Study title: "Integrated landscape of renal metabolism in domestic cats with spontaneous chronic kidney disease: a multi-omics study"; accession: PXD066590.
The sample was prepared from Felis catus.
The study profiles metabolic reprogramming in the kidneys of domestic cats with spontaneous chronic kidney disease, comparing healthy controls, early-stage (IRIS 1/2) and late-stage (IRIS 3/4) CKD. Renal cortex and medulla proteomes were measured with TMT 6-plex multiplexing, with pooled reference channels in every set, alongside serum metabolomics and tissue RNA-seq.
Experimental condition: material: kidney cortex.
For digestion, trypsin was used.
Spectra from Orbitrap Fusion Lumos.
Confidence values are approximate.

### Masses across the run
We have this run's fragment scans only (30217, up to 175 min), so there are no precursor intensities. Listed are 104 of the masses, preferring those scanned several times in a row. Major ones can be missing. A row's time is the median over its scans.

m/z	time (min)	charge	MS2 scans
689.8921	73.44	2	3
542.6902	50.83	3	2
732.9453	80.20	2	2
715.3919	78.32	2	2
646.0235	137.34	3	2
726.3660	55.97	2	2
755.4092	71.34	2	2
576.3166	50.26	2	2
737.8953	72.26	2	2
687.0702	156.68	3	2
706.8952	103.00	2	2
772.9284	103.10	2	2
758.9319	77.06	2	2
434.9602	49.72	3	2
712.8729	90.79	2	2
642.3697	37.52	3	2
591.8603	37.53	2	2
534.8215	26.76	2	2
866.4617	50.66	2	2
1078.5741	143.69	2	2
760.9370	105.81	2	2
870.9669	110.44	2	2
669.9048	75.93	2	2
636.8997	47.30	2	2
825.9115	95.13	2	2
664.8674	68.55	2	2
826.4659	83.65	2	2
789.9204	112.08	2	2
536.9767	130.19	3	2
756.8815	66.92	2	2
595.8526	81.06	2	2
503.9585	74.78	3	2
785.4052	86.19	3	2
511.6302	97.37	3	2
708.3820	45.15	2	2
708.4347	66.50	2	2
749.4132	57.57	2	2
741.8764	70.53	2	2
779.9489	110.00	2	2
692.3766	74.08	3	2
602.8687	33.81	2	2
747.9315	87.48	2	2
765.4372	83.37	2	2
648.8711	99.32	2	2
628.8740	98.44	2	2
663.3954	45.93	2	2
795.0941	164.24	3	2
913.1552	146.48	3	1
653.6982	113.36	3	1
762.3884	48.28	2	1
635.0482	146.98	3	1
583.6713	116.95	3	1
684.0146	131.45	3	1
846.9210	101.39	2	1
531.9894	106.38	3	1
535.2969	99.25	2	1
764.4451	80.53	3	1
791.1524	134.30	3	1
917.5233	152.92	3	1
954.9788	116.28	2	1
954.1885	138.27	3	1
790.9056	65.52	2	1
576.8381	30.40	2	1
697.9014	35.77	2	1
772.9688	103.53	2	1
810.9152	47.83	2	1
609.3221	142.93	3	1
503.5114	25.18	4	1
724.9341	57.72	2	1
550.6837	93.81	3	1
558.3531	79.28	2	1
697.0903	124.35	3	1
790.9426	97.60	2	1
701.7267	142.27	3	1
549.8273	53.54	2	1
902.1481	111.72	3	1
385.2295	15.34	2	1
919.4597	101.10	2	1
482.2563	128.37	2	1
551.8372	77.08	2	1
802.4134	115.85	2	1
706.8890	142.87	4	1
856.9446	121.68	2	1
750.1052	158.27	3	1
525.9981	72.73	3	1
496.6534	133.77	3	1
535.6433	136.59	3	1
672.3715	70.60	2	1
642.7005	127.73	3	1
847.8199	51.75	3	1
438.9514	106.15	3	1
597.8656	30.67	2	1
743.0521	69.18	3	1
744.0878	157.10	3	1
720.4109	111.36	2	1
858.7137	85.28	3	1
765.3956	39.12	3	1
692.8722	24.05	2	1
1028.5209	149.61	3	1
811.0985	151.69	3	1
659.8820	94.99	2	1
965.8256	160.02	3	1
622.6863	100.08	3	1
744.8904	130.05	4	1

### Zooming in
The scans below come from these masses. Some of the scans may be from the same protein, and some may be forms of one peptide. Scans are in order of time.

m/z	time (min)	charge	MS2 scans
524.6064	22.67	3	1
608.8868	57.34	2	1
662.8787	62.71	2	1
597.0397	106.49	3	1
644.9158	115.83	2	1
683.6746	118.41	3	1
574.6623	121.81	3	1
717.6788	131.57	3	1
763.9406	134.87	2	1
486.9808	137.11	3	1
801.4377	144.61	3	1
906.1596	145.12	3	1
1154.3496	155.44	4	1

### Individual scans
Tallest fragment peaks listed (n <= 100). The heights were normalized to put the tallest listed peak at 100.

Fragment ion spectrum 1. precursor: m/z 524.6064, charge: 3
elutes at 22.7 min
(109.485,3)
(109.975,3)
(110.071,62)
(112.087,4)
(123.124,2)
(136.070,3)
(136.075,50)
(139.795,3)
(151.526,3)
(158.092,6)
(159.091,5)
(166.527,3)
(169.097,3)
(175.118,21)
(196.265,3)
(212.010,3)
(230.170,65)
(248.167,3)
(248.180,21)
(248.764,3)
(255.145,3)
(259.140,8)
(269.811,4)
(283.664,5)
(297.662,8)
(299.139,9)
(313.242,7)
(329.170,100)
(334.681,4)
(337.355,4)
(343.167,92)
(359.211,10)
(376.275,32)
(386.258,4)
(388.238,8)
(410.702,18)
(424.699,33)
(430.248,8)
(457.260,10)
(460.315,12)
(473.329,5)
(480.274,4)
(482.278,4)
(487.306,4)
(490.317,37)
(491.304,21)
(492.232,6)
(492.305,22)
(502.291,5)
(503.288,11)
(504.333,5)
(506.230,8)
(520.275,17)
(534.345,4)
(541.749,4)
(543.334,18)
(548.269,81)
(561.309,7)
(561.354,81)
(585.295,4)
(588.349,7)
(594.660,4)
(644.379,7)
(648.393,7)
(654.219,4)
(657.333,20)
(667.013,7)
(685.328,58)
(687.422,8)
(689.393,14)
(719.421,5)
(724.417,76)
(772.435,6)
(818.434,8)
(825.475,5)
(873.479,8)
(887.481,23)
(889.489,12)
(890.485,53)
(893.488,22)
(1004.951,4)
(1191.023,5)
Peak annotations: {"343.167": "b4^2", "548.269": "b3", "561.354": "y3", "724.417": "y4", "230.170": "cleaved tag", "110.071": "imm H", "685.328": "b4", "136.075": "imm Y", "490.317": "y2", "424.699": "b5^2", "376.275": "y1", "887.481": "y5", "657.333": "a4", "520.275": "a3", "388.238": "b2", "506.230": "b6^2", "541.749": "b7^2"}
Top hit: [TMT6plex]-GTC[Carbamidomethyl]HYYANK[TMT6plex] [near certain, 99%]

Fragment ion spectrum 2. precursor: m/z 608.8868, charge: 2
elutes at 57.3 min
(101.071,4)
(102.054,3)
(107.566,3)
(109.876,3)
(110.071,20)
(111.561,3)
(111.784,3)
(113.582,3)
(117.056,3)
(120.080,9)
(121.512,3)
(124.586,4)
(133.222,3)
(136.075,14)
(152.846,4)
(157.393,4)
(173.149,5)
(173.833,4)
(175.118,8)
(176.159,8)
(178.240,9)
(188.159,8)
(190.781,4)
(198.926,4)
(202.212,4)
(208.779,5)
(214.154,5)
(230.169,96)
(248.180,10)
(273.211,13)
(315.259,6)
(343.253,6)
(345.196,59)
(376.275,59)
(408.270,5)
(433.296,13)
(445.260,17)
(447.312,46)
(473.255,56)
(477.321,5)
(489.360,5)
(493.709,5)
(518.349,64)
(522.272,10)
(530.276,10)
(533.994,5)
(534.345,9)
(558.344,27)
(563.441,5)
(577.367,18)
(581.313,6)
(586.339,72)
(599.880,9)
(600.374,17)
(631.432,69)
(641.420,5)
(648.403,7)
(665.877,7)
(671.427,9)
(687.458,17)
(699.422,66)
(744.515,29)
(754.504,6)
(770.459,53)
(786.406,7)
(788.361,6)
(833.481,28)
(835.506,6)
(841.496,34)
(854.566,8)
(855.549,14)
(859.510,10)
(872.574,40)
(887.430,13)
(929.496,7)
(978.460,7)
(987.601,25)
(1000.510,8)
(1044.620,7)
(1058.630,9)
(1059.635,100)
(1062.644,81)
Peak annotations: {"230.169": "cleaved tag", "586.339": "b3", "631.432": "y4", "699.422": "b4", "518.349": "y3", "345.196": "b1", "376.275": "y1", "473.255": "b2", "770.459": "b5", "447.312": "y2", "872.574": "y6", "841.496": "b6", "744.515": "y5", "558.344": "a3", "445.260": "a2", "600.374": "p-17^2", "855.549": "y6-17", "599.880": "p-18^2", "671.427": "a4", "101.071": "imm Q"}
Top hit: [TMT6plex]-DQLLAAK[TMT6plex] [near certain, 99%]

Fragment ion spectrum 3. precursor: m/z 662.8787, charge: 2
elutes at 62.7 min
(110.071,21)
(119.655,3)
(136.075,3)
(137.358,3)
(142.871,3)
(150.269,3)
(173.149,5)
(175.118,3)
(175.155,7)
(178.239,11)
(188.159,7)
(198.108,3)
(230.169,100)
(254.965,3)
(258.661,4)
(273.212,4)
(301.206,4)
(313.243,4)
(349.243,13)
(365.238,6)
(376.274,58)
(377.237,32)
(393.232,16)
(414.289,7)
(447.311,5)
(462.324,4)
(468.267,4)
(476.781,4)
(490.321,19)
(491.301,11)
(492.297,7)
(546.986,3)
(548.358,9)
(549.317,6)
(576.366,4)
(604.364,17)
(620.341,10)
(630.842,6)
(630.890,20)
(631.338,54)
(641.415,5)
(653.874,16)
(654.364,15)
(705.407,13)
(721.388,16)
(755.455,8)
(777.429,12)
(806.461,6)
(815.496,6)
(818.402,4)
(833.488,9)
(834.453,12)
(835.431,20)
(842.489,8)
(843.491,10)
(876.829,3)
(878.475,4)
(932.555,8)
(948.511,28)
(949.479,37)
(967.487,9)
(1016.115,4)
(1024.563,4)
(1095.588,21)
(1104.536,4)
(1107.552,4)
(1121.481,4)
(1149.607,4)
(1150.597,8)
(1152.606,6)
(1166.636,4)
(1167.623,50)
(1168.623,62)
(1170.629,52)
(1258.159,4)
Peak annotations: {"230.169": "cleaved tag", "376.274": "y1", "949.479": "b6", "377.237": "b1", "948.511": "y6", "835.431": "y5", "490.321": "b2", "604.364": "b3", "721.388": "y4", "653.874": "p-18^2", "654.364": "p-17^2", "705.407": "b4", "349.243": "a1", "834.453": "b5", "491.301": "y2", "620.341": "y3", "806.461": "a5", "576.366": "a3", "462.324": "a2", "818.402": "y5-17"}
Top hit: [TMT6plex]-FLNTEDK[TMT6plex] [near certain, 99%]

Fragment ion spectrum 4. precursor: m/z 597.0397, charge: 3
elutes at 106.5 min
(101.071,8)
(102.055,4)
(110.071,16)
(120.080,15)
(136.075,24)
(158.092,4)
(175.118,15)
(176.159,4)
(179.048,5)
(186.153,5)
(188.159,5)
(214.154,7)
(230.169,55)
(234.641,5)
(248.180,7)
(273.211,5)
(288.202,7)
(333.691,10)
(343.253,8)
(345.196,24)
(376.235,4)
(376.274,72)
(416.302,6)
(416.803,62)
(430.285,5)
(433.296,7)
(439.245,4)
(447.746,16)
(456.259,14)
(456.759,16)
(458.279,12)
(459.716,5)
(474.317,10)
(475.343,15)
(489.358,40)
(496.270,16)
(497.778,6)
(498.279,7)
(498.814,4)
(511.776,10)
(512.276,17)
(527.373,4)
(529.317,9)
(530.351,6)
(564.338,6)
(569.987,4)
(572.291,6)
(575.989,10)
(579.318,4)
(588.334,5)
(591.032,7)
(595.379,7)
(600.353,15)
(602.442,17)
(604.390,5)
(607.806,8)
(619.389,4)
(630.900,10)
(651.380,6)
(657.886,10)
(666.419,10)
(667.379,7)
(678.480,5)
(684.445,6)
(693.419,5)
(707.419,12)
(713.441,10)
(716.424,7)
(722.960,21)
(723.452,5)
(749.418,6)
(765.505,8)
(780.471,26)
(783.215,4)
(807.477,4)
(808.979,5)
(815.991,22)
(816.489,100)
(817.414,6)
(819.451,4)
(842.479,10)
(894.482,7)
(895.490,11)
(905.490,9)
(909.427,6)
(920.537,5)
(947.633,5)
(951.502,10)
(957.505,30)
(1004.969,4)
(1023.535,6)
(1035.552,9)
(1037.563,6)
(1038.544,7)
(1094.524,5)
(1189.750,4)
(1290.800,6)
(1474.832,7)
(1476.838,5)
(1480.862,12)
Peak annotations: {"376.274": "y1", "416.803": "y3^2", "230.169": "cleaved tag", "957.505": "b7", "345.196": "b1", "722.960": "y9^2", "600.353": "b4", "475.343": "y2", "707.419": "b9^2", "458.279": "b2", "657.886": "b8^2", "474.317": "y4^2", "630.900": "y7^2", "713.441": "b5", "842.479": "b6", "666.419": "y8^2", "529.317": "b3", "595.379": "y6^2", "591.032": "p-18^3", "947.633": "y4", "430.285": "a2", "1189.750": "y6", "102.055": "imm E"}
Top hit: [TMT6plex]-DLAALEDK[TMT6plex]VK[TMT6plex] [near certain, 99%]

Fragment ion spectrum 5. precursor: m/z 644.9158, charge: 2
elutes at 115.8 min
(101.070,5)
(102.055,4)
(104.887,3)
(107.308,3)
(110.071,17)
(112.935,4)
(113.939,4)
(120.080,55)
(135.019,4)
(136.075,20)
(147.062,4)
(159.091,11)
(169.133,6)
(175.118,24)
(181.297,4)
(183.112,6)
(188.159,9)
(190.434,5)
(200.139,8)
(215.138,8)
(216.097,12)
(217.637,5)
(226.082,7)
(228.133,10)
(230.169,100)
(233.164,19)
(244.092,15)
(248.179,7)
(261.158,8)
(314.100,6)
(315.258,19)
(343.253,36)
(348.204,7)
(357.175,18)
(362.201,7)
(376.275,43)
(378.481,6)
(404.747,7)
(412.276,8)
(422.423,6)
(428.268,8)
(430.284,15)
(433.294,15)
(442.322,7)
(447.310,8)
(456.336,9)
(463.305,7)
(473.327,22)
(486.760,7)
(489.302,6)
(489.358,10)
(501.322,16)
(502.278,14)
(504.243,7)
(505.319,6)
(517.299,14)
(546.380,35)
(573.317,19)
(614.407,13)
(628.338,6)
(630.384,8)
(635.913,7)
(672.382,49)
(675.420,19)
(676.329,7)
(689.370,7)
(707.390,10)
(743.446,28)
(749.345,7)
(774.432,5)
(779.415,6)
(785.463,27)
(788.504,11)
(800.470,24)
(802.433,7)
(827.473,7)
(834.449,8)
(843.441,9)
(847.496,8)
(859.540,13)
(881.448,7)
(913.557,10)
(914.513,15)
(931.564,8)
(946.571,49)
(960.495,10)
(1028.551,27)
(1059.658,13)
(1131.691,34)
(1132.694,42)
Peak annotations: {"230.169": "cleaved tag", "946.571": "y7", "376.275": "y1", "343.253": "b1", "546.380": "y3", "743.446": "b5", "800.470": "b6", "473.327": "a3", "675.420": "y4", "315.258": "a1", "501.322": "b3", "430.284": "b2", "614.407": "b4", "859.540": "y6", "788.504": "y5", "489.358": "y2", "913.557": "b7", "412.276": "b2-18", "635.913": "p-18^2", "102.055": "imm E"}
Top hit: [TMT6plex]-LSALEGLK[TMT6plex] [near certain, 99%]

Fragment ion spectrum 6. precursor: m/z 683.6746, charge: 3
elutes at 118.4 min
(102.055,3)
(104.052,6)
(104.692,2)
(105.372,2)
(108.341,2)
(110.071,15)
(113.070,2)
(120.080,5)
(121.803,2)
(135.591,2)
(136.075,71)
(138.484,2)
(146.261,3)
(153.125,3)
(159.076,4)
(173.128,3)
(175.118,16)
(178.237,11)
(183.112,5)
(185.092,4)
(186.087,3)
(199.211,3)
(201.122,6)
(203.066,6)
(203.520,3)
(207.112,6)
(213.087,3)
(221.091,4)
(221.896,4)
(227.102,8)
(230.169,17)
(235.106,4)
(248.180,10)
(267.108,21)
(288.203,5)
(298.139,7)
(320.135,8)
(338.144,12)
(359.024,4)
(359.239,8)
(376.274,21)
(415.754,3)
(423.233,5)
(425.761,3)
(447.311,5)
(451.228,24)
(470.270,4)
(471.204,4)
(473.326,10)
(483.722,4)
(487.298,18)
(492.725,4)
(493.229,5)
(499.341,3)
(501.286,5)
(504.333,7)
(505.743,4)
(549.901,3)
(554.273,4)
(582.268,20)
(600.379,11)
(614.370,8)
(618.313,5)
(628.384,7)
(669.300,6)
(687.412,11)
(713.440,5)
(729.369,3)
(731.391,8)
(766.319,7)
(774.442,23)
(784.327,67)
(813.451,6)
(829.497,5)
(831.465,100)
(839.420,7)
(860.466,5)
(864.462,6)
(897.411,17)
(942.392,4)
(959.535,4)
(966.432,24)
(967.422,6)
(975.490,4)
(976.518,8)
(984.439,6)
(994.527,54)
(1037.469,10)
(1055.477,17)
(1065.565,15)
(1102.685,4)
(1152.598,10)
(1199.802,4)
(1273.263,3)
Peak annotations: {"831.465": "y8", "136.075": "imm Y", "784.327": "b7", "994.527": "y9", "966.432": "b9-18", "451.228": "b4", "774.442": "y7", "267.108": "b2", "582.268": "b5", "487.298": "y4", "1055.477": "b10", "897.411": "b8", "175.118": "y1", "1065.565": "y10", "110.071": "imm H", "338.144": "b3", "687.412": "y6", "600.379": "y5", "1152.598": "y11", "1037.469": "b10-18", "976.518": "y9-18", "320.135": "b3-18", "359.239": "y3", "766.319": "b7-18", "813.451": "y8-18", "669.300": "b6", "207.112": "internal AY-28", "104.052": "imm M", "984.439": "b9", "201.122": "internal LS", "203.066": "internal SD", "423.233": "a4", "493.229": "b9^2 M+1", "288.203": "y2", "183.112": "internal LS-18", "470.270": "y4-17", "492.725": "b9^2", "483.722": "b9-18^2", "159.076": "internal SA", "235.106": "internal AY", "221.091": "internal YG", "554.273": "a5", "173.128": "internal LS-28", "102.055": "imm E"}
Top hit: HEALMSDLSAYGSSIQALR [near certain, 99%]

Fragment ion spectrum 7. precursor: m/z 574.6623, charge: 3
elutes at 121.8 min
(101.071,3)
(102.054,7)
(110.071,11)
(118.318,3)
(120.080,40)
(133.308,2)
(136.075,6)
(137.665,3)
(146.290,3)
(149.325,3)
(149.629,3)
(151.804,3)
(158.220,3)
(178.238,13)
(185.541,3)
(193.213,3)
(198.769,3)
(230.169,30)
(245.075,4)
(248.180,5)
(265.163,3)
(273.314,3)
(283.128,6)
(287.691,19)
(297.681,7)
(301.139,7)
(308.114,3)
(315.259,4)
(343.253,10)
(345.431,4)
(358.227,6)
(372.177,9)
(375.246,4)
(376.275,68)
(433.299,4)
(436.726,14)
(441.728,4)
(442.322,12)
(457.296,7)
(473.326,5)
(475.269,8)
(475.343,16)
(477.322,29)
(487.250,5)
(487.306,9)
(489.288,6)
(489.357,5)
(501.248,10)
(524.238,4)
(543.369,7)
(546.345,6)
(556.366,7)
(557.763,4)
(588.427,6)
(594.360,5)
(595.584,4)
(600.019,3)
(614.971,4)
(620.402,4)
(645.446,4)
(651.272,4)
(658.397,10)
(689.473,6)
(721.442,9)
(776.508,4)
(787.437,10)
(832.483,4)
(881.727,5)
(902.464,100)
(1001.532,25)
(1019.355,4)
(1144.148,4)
Peak annotations: {"902.464": "b6", "376.275": "y1", "120.080": "imm F", "230.169": "cleaved tag", "477.322": "y2", "1001.532": "b7", "287.691": "y3^2", "442.322": "b2", "343.253": "b1", "658.397": "b4", "787.437": "b5", "721.442": "y4", "543.369": "b3", "556.366": "y3-18", "102.054": "imm E", "245.075": "internal DE", "315.259": "a1"}
Top hit: [TMT6plex]-LVTDEDVFPTK[TMT6plex] [near certain, 99%]

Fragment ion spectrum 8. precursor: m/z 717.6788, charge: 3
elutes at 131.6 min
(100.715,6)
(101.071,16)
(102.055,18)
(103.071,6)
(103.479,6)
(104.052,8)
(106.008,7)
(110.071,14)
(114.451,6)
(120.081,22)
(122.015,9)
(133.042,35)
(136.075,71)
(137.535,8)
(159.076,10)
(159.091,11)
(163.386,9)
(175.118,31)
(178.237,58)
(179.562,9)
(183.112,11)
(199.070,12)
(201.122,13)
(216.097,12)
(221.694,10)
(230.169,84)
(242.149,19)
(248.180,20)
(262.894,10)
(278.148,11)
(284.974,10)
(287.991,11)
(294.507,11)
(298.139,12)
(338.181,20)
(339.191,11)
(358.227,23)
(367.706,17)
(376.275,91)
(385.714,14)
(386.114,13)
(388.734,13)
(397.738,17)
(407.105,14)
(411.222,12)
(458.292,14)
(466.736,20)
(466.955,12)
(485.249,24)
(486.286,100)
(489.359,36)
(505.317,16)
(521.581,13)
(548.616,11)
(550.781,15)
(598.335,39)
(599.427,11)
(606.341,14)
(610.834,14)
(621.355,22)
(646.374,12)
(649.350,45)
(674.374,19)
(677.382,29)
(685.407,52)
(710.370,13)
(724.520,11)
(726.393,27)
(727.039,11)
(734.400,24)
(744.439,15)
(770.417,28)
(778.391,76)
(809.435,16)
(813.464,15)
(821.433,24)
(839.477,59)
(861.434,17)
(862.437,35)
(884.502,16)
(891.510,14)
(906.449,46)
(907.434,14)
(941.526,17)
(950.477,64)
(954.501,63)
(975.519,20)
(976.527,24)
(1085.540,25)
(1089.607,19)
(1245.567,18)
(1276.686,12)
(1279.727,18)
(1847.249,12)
Peak annotations: {"486.286": "b2", "230.169": "cleaved tag", "778.391": "b4", "136.075": "imm Y", "954.501": "y7", "839.477": "y6", "906.449": "b5", "649.350": "b3", "598.335": "y4", "133.042": "imm C(cam)", "175.118": "y1", "726.393": "y5", "1085.540": "y8", "485.249": "y3", "358.227": "b1", "120.081": "imm F", "621.355": "a3", "338.181": "y2", "1245.567": "y9", "102.055": "imm E", "101.071": "imm Q", "407.105": "internal C[Carbamidomethyl]MD", "458.292": "a2", "104.052": "imm M"}
Top hit: [TMT6plex]-QQYEQC[Carbamidomethyl]MDLQLFYR [near certain, 99%]

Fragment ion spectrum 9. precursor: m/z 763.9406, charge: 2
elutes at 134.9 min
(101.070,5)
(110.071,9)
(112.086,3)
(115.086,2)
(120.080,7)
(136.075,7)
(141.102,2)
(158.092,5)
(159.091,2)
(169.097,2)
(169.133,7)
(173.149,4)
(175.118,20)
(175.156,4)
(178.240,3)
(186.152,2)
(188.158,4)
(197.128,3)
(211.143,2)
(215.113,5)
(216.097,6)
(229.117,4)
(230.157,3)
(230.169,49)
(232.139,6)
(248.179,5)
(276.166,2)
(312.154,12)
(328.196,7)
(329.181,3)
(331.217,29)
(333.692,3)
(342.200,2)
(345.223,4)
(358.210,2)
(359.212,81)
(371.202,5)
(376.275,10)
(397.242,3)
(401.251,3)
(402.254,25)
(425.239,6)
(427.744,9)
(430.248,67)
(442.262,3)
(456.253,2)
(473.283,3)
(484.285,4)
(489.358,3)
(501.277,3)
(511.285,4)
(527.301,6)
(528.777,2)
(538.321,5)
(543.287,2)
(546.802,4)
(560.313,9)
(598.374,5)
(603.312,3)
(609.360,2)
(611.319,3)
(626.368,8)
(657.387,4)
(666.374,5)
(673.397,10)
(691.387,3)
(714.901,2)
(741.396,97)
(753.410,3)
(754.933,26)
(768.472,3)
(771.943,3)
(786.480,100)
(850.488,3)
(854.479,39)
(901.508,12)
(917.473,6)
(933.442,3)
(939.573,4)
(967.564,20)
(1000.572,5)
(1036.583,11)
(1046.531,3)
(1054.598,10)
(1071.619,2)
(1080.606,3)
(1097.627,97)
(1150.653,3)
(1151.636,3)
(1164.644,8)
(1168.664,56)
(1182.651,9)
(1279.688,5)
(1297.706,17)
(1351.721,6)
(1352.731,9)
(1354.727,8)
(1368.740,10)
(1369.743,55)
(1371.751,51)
Peak annotations: {"786.480": "y7", "741.396": "b5", "1097.627": "y10", "359.212": "b1", "430.248": "b2", "1168.664": "y11", "230.169": "cleaved tag", "854.479": "b6", "331.217": "a1", "754.933": "p-18^2", "402.254": "a2", "967.564": "b7", "175.118": "y1", "312.154": "internal PVD", "901.508": "y8", "1036.583": "b8-18", "673.397": "y6", "1054.598": "b8", "1182.651": "b9", "560.313": "y5", "1164.644": "b9-18", "626.368": "b4", "169.133": "internal PV-28", "328.196": "y3-17", "216.097": "internal SQ", "527.301": "b3", "232.139": "y2", "425.239": "internal PVDL", "598.374": "a4", "1000.572": "y9", "215.113": "y2-17", "158.092": "y1-17", "101.070": "imm Q", "538.321": "internal PVDLL", "939.573": "a7", "229.117": "internal DL", "345.223": "y3", "1151.636": "y11-17", "473.283": "y4", "329.181": "internal LSQ", "1150.653": "y11-18", "197.128": "internal PV", "768.472": "y7-18", "112.086": "imm R-17", "442.262": "internal LLSQ", "1080.606": "y10-17", "141.102": "internal AP-28", "169.097": "internal AP", "543.287": "y5-17", "342.200": "internal DLL", "456.253": "y4-17"}
Top hit: [TMT6plex]-EAPVDLLSQIGR [near certain, 99%]

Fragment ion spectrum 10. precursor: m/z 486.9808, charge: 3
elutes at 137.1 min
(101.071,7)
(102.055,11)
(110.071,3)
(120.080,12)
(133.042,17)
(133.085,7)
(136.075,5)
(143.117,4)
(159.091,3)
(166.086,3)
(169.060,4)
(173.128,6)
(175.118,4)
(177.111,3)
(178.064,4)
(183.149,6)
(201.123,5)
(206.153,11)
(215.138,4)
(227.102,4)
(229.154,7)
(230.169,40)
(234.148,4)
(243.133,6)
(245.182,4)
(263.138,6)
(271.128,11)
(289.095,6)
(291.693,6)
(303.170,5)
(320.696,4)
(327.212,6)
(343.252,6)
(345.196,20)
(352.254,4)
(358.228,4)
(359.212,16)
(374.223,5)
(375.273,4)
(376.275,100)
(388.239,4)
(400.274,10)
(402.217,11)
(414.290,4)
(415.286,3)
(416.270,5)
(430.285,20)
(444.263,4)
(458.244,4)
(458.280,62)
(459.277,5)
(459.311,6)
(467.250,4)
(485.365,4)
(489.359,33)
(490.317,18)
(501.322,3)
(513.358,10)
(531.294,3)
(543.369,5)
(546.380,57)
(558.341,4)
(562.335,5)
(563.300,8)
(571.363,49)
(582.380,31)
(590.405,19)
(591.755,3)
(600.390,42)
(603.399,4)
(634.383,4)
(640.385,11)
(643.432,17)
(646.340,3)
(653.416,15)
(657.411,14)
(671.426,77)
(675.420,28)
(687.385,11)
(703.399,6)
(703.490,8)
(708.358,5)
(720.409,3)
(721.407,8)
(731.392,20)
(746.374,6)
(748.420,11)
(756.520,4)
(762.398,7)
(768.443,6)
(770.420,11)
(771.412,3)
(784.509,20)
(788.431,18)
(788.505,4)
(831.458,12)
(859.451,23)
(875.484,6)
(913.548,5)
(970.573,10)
Relative to scan 5, the neutral mass is about 170.10 Da heavier. The peaks in common include that scan's b1, y1, y2, y3, y4 and y5. Shifted by that mass: that scan's b2 to 600.390 (b4 here), b3 to 671.426 (b5 here), b4 to 784.509 (b6 here), b5 to 913.548 (b7 here), b6 to 970.573 (b8 here).
Peak annotations: {"376.275": "y1", "671.426": "b5", "546.380": "y3", "600.390": "b4", "230.169": "cleaved tag", "489.359": "y2", "582.380": "b4-18", "675.420": "y4", "784.509": "b6", "643.432": "a5", "653.416": "b5-18", "657.411": "y4-18", "102.055": "imm E", "970.573": "b8", "400.274": "b2", "513.358": "b3", "173.128": "internal LS-28", "243.133": "internal LE", "343.252": "b1", "913.548": "b7", "201.123": "internal LS", "215.138": "internal LE-28", "756.520": "a6", "788.505": "y5", "485.365": "a3", "245.182": "y2^2"}
Top hit: [TMT6plex]-LGLSALEGLK[TMT6plex] [near certain, 99%]

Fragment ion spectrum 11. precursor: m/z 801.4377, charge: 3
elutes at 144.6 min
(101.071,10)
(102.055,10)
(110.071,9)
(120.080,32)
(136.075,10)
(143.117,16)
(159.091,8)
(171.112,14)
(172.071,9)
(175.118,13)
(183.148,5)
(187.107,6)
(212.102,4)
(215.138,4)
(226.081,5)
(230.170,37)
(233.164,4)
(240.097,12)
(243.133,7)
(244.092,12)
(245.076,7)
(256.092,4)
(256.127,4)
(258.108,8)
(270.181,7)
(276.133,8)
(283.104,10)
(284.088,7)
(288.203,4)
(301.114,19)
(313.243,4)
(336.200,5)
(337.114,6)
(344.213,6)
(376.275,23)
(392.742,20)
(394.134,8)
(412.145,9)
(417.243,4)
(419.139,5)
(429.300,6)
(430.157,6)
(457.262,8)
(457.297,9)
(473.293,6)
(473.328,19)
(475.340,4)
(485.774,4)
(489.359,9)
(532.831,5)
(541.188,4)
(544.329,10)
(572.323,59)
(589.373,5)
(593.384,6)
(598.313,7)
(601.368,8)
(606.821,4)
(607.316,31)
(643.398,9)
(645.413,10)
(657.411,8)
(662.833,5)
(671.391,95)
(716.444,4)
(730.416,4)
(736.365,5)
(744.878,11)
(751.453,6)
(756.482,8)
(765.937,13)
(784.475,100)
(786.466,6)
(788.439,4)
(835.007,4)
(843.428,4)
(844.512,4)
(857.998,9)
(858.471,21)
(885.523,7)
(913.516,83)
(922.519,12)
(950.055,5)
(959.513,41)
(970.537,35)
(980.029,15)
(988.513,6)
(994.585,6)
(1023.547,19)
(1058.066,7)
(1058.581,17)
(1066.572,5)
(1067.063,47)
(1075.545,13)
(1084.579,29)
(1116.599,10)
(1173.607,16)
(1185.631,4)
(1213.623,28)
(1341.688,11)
Peak annotations: {"913.516": "y15-18^2", "1067.063": "y18^2", "959.513": "y9", "230.170": "cleaved tag", "858.471": "y8", "1023.547": "y17^2", "1058.581": "y10", "143.117": "a2", "1173.607": "y11", "980.029": "y16^2", "171.112": "b2", "175.118": "y1", "765.937": "y12^2", "922.519": "y15^2", "240.097": "internal GAE-18", "102.055": "imm E", "544.329": "internal AK[TMT6plex]D", "1116.599": "y19^2", "643.398": "internal AK[TMT6plex]DV", "857.998": "y14^2", "601.368": "y5", "258.108": "internal GAE", "657.411": "internal LAK[TMT6plex]D", "270.181": "b3", "1058.066": "y18-18^2", "419.139": "internal SSDE", "417.243": "y3"}
Top hit: GLVSSDELAK[TMT6plex]DVTGAEALLER [near certain, 99%]

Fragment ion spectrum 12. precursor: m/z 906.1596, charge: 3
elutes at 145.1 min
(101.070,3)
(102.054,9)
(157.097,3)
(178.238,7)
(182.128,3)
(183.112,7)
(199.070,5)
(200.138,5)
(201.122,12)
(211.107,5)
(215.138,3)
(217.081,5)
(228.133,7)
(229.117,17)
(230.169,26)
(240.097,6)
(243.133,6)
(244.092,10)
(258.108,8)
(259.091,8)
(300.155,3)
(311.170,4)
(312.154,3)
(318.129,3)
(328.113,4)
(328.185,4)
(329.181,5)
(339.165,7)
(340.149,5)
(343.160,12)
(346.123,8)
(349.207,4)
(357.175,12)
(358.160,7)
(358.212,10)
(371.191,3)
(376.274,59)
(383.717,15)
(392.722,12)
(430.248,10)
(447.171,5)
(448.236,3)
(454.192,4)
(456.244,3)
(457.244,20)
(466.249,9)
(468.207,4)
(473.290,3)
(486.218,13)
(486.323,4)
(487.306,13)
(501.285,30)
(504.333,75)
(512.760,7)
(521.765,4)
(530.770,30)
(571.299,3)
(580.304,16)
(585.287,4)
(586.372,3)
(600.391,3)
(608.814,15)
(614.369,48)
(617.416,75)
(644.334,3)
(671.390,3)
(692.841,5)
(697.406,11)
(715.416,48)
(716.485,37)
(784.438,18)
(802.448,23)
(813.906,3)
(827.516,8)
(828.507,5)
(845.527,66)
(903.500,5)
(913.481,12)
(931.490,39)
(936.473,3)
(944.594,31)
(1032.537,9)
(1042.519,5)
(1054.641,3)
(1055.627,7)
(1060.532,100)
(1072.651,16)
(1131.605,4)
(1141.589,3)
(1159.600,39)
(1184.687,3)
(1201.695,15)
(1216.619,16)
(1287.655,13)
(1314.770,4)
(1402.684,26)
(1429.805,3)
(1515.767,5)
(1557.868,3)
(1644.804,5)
Peak annotations: {"1060.532": "b8", "617.416": "y3", "504.333": "y2", "845.527": "y5", "376.274": "y1", "614.369": "b4", "715.416": "b5", "931.490": "b7", "1159.600": "b9", "716.485": "y4", "944.594": "y6", "501.285": "b3", "230.169": "cleaved tag", "1402.684": "b12", "802.448": "b6", "784.438": "b6-18", "229.117": "internal EV", "1216.619": "b10", "1072.651": "y7", "1201.695": "y8", "1287.655": "b11", "487.306": "y2-17", "486.218": "internal DLEQ", "357.175": "internal EQV", "201.122": "internal EV-28", "913.481": "b7-18", "343.160": "internal VGAD", "697.406": "b5-18", "430.248": "b2", "244.092": "internal GAD", "102.054": "imm E", "1032.537": "a8", "259.091": "internal EE", "827.516": "y5-18", "346.123": "internal SEE", "258.108": "internal EQ", "358.160": "internal EEV", "228.133": "internal QV", "1055.627": "y7-17", "339.165": "internal EQV-18", "243.133": "internal LE", "240.097": "internal EQ-18", "1515.767": "b13", "1042.519": "b8-18", "903.500": "a7", "211.107": "internal EV-18", "199.070": "internal SE-18", "217.081": "internal SE", "1644.804": "b14", "828.507": "y5-17", "200.138": "internal QV-28", "340.149": "internal EEV-18", "447.171": "internal TSEE", "328.113": "internal SEE-18", "486.323": "y2-18", "1314.770": "y9", "1131.605": "a9", "328.185": "internal VEV", "456.244": "internal QVEV", "586.372": "a4", "600.391": "y3-17", "371.191": "internal LEQ", "1429.805": "y10", "215.138": "internal LT", "1557.868": "y12", "473.290": "a3", "300.155": "internal ADL", "1054.641": "y7-18", "318.129": "internal TSE", "101.070": "imm Q", "157.097": "internal VG", "1141.589": "b9-18"}
Top hit: [TMT6plex]-EAALTSEEVGADLEQVEVLQK[TMT6plex] [near certain, 99%]

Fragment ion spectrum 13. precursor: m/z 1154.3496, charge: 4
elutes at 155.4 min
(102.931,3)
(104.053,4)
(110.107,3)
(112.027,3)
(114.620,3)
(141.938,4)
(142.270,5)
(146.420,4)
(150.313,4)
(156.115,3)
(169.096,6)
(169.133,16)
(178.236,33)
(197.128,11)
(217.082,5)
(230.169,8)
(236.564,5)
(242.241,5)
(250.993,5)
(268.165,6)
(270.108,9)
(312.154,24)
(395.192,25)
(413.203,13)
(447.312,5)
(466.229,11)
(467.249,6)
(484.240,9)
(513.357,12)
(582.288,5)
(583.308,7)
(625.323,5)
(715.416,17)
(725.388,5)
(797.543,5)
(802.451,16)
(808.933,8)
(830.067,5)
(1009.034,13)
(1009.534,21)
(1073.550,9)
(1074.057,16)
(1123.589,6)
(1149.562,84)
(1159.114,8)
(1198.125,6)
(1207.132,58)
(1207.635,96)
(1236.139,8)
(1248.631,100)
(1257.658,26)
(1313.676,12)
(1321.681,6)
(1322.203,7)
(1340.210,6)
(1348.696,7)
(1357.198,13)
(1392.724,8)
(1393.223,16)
Peak annotations: {"1248.631": "b10", "1207.635": "y20^2 M+1", "1149.562": "b9", "1207.132": "y20^2", "1257.658": "y21^2", "312.154": "internal DVP", "1009.534": "y16^2 M+1", "715.416": "b5", "1393.223": "y24^2 M+1", "1074.057": "y17^2 M+1", "169.133": "internal VP-28", "802.451": "b6", "1357.198": "y23^2", "413.203": "internal TDVP", "1009.034": "y16^2", "513.357": "b3", "197.128": "internal VP", "484.240": "internal PVDTA", "1073.550": "y17^2", "1392.724": "y24^2", "808.933": "y12^2", "230.169": "cleaved tag", "1348.696": "y23-17^2", "583.308": "internal PVDTAV", "1321.681": "y22^2", "268.165": "internal PAV", "1198.125": "y20-18^2", "169.096": "internal PA", "217.082": "internal TD", "447.312": "y2", "104.053": "imm M"}
Top hit: [TMT6plex]-GLLSDSMTDVPVDTAVAAQTPAVEGLTEAEEEELRAELAK[TMT6plex] [very likely, 90%]

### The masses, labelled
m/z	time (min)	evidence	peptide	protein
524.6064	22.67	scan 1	[TMT6plex]-GTC[Carbamidomethyl]HYYANK[TMT6plex]	COL4A2
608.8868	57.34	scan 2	[TMT6plex]-DQLLAAK[TMT6plex]	SPTAN1
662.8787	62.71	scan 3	[TMT6plex]-FLNTEDK[TMT6plex]	SPTAN1
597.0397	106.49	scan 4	[TMT6plex]-DLAALEDK[TMT6plex]VK[TMT6plex]	SPTAN1
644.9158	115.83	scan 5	[TMT6plex]-LSALEGLK[TMT6plex]	TPD52L2
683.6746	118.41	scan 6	HEALMSDLSAYGSSIQALR	SPTAN1
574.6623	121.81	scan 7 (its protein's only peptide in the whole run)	[TMT6plex]-LVTDEDVFPTK[TMT6plex]	MOB2 (rests on one peptide)
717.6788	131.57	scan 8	[TMT6plex]-QQYEQC[Carbamidomethyl]MDLQLFYR	SPTAN1
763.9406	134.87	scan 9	[TMT6plex]-EAPVDLLSQIGR	TMEM109
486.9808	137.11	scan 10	[TMT6plex]-LGLSALEGLK[TMT6plex]	TPD52L2
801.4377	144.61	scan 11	GLVSSDELAK[TMT6plex]DVTGAEALLER	SPTAN1
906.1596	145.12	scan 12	[TMT6plex]-EAALTSEEVGADLEQVEVLQK[TMT6plex]	SPTAN1
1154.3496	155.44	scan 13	[TMT6plex]-GLLSDSMTDVPVDTAVAAQTPAVEGLTEAEEEELRAELAK[TMT6plex]	TPD52L2

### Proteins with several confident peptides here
- Scans 2, 3, 4, 6, 8, 11 and 12: 7 peptides of Spectrin alpha, non-erythrocytic 1 (SPTAN1, A0ABI8AFX9). These scans cover residues 303-312, 461-474, 932-950, 1111-1131, 1360-1380, 1467-1473 and 2041-2047 of its 2472 residues.
- Scans 5, 10 and 13: 3 peptides of TPD52 like 2 (TPD52L2, A0ABI7WT49). These scans cover residues 16-55 and 81-90 of its 220 residues.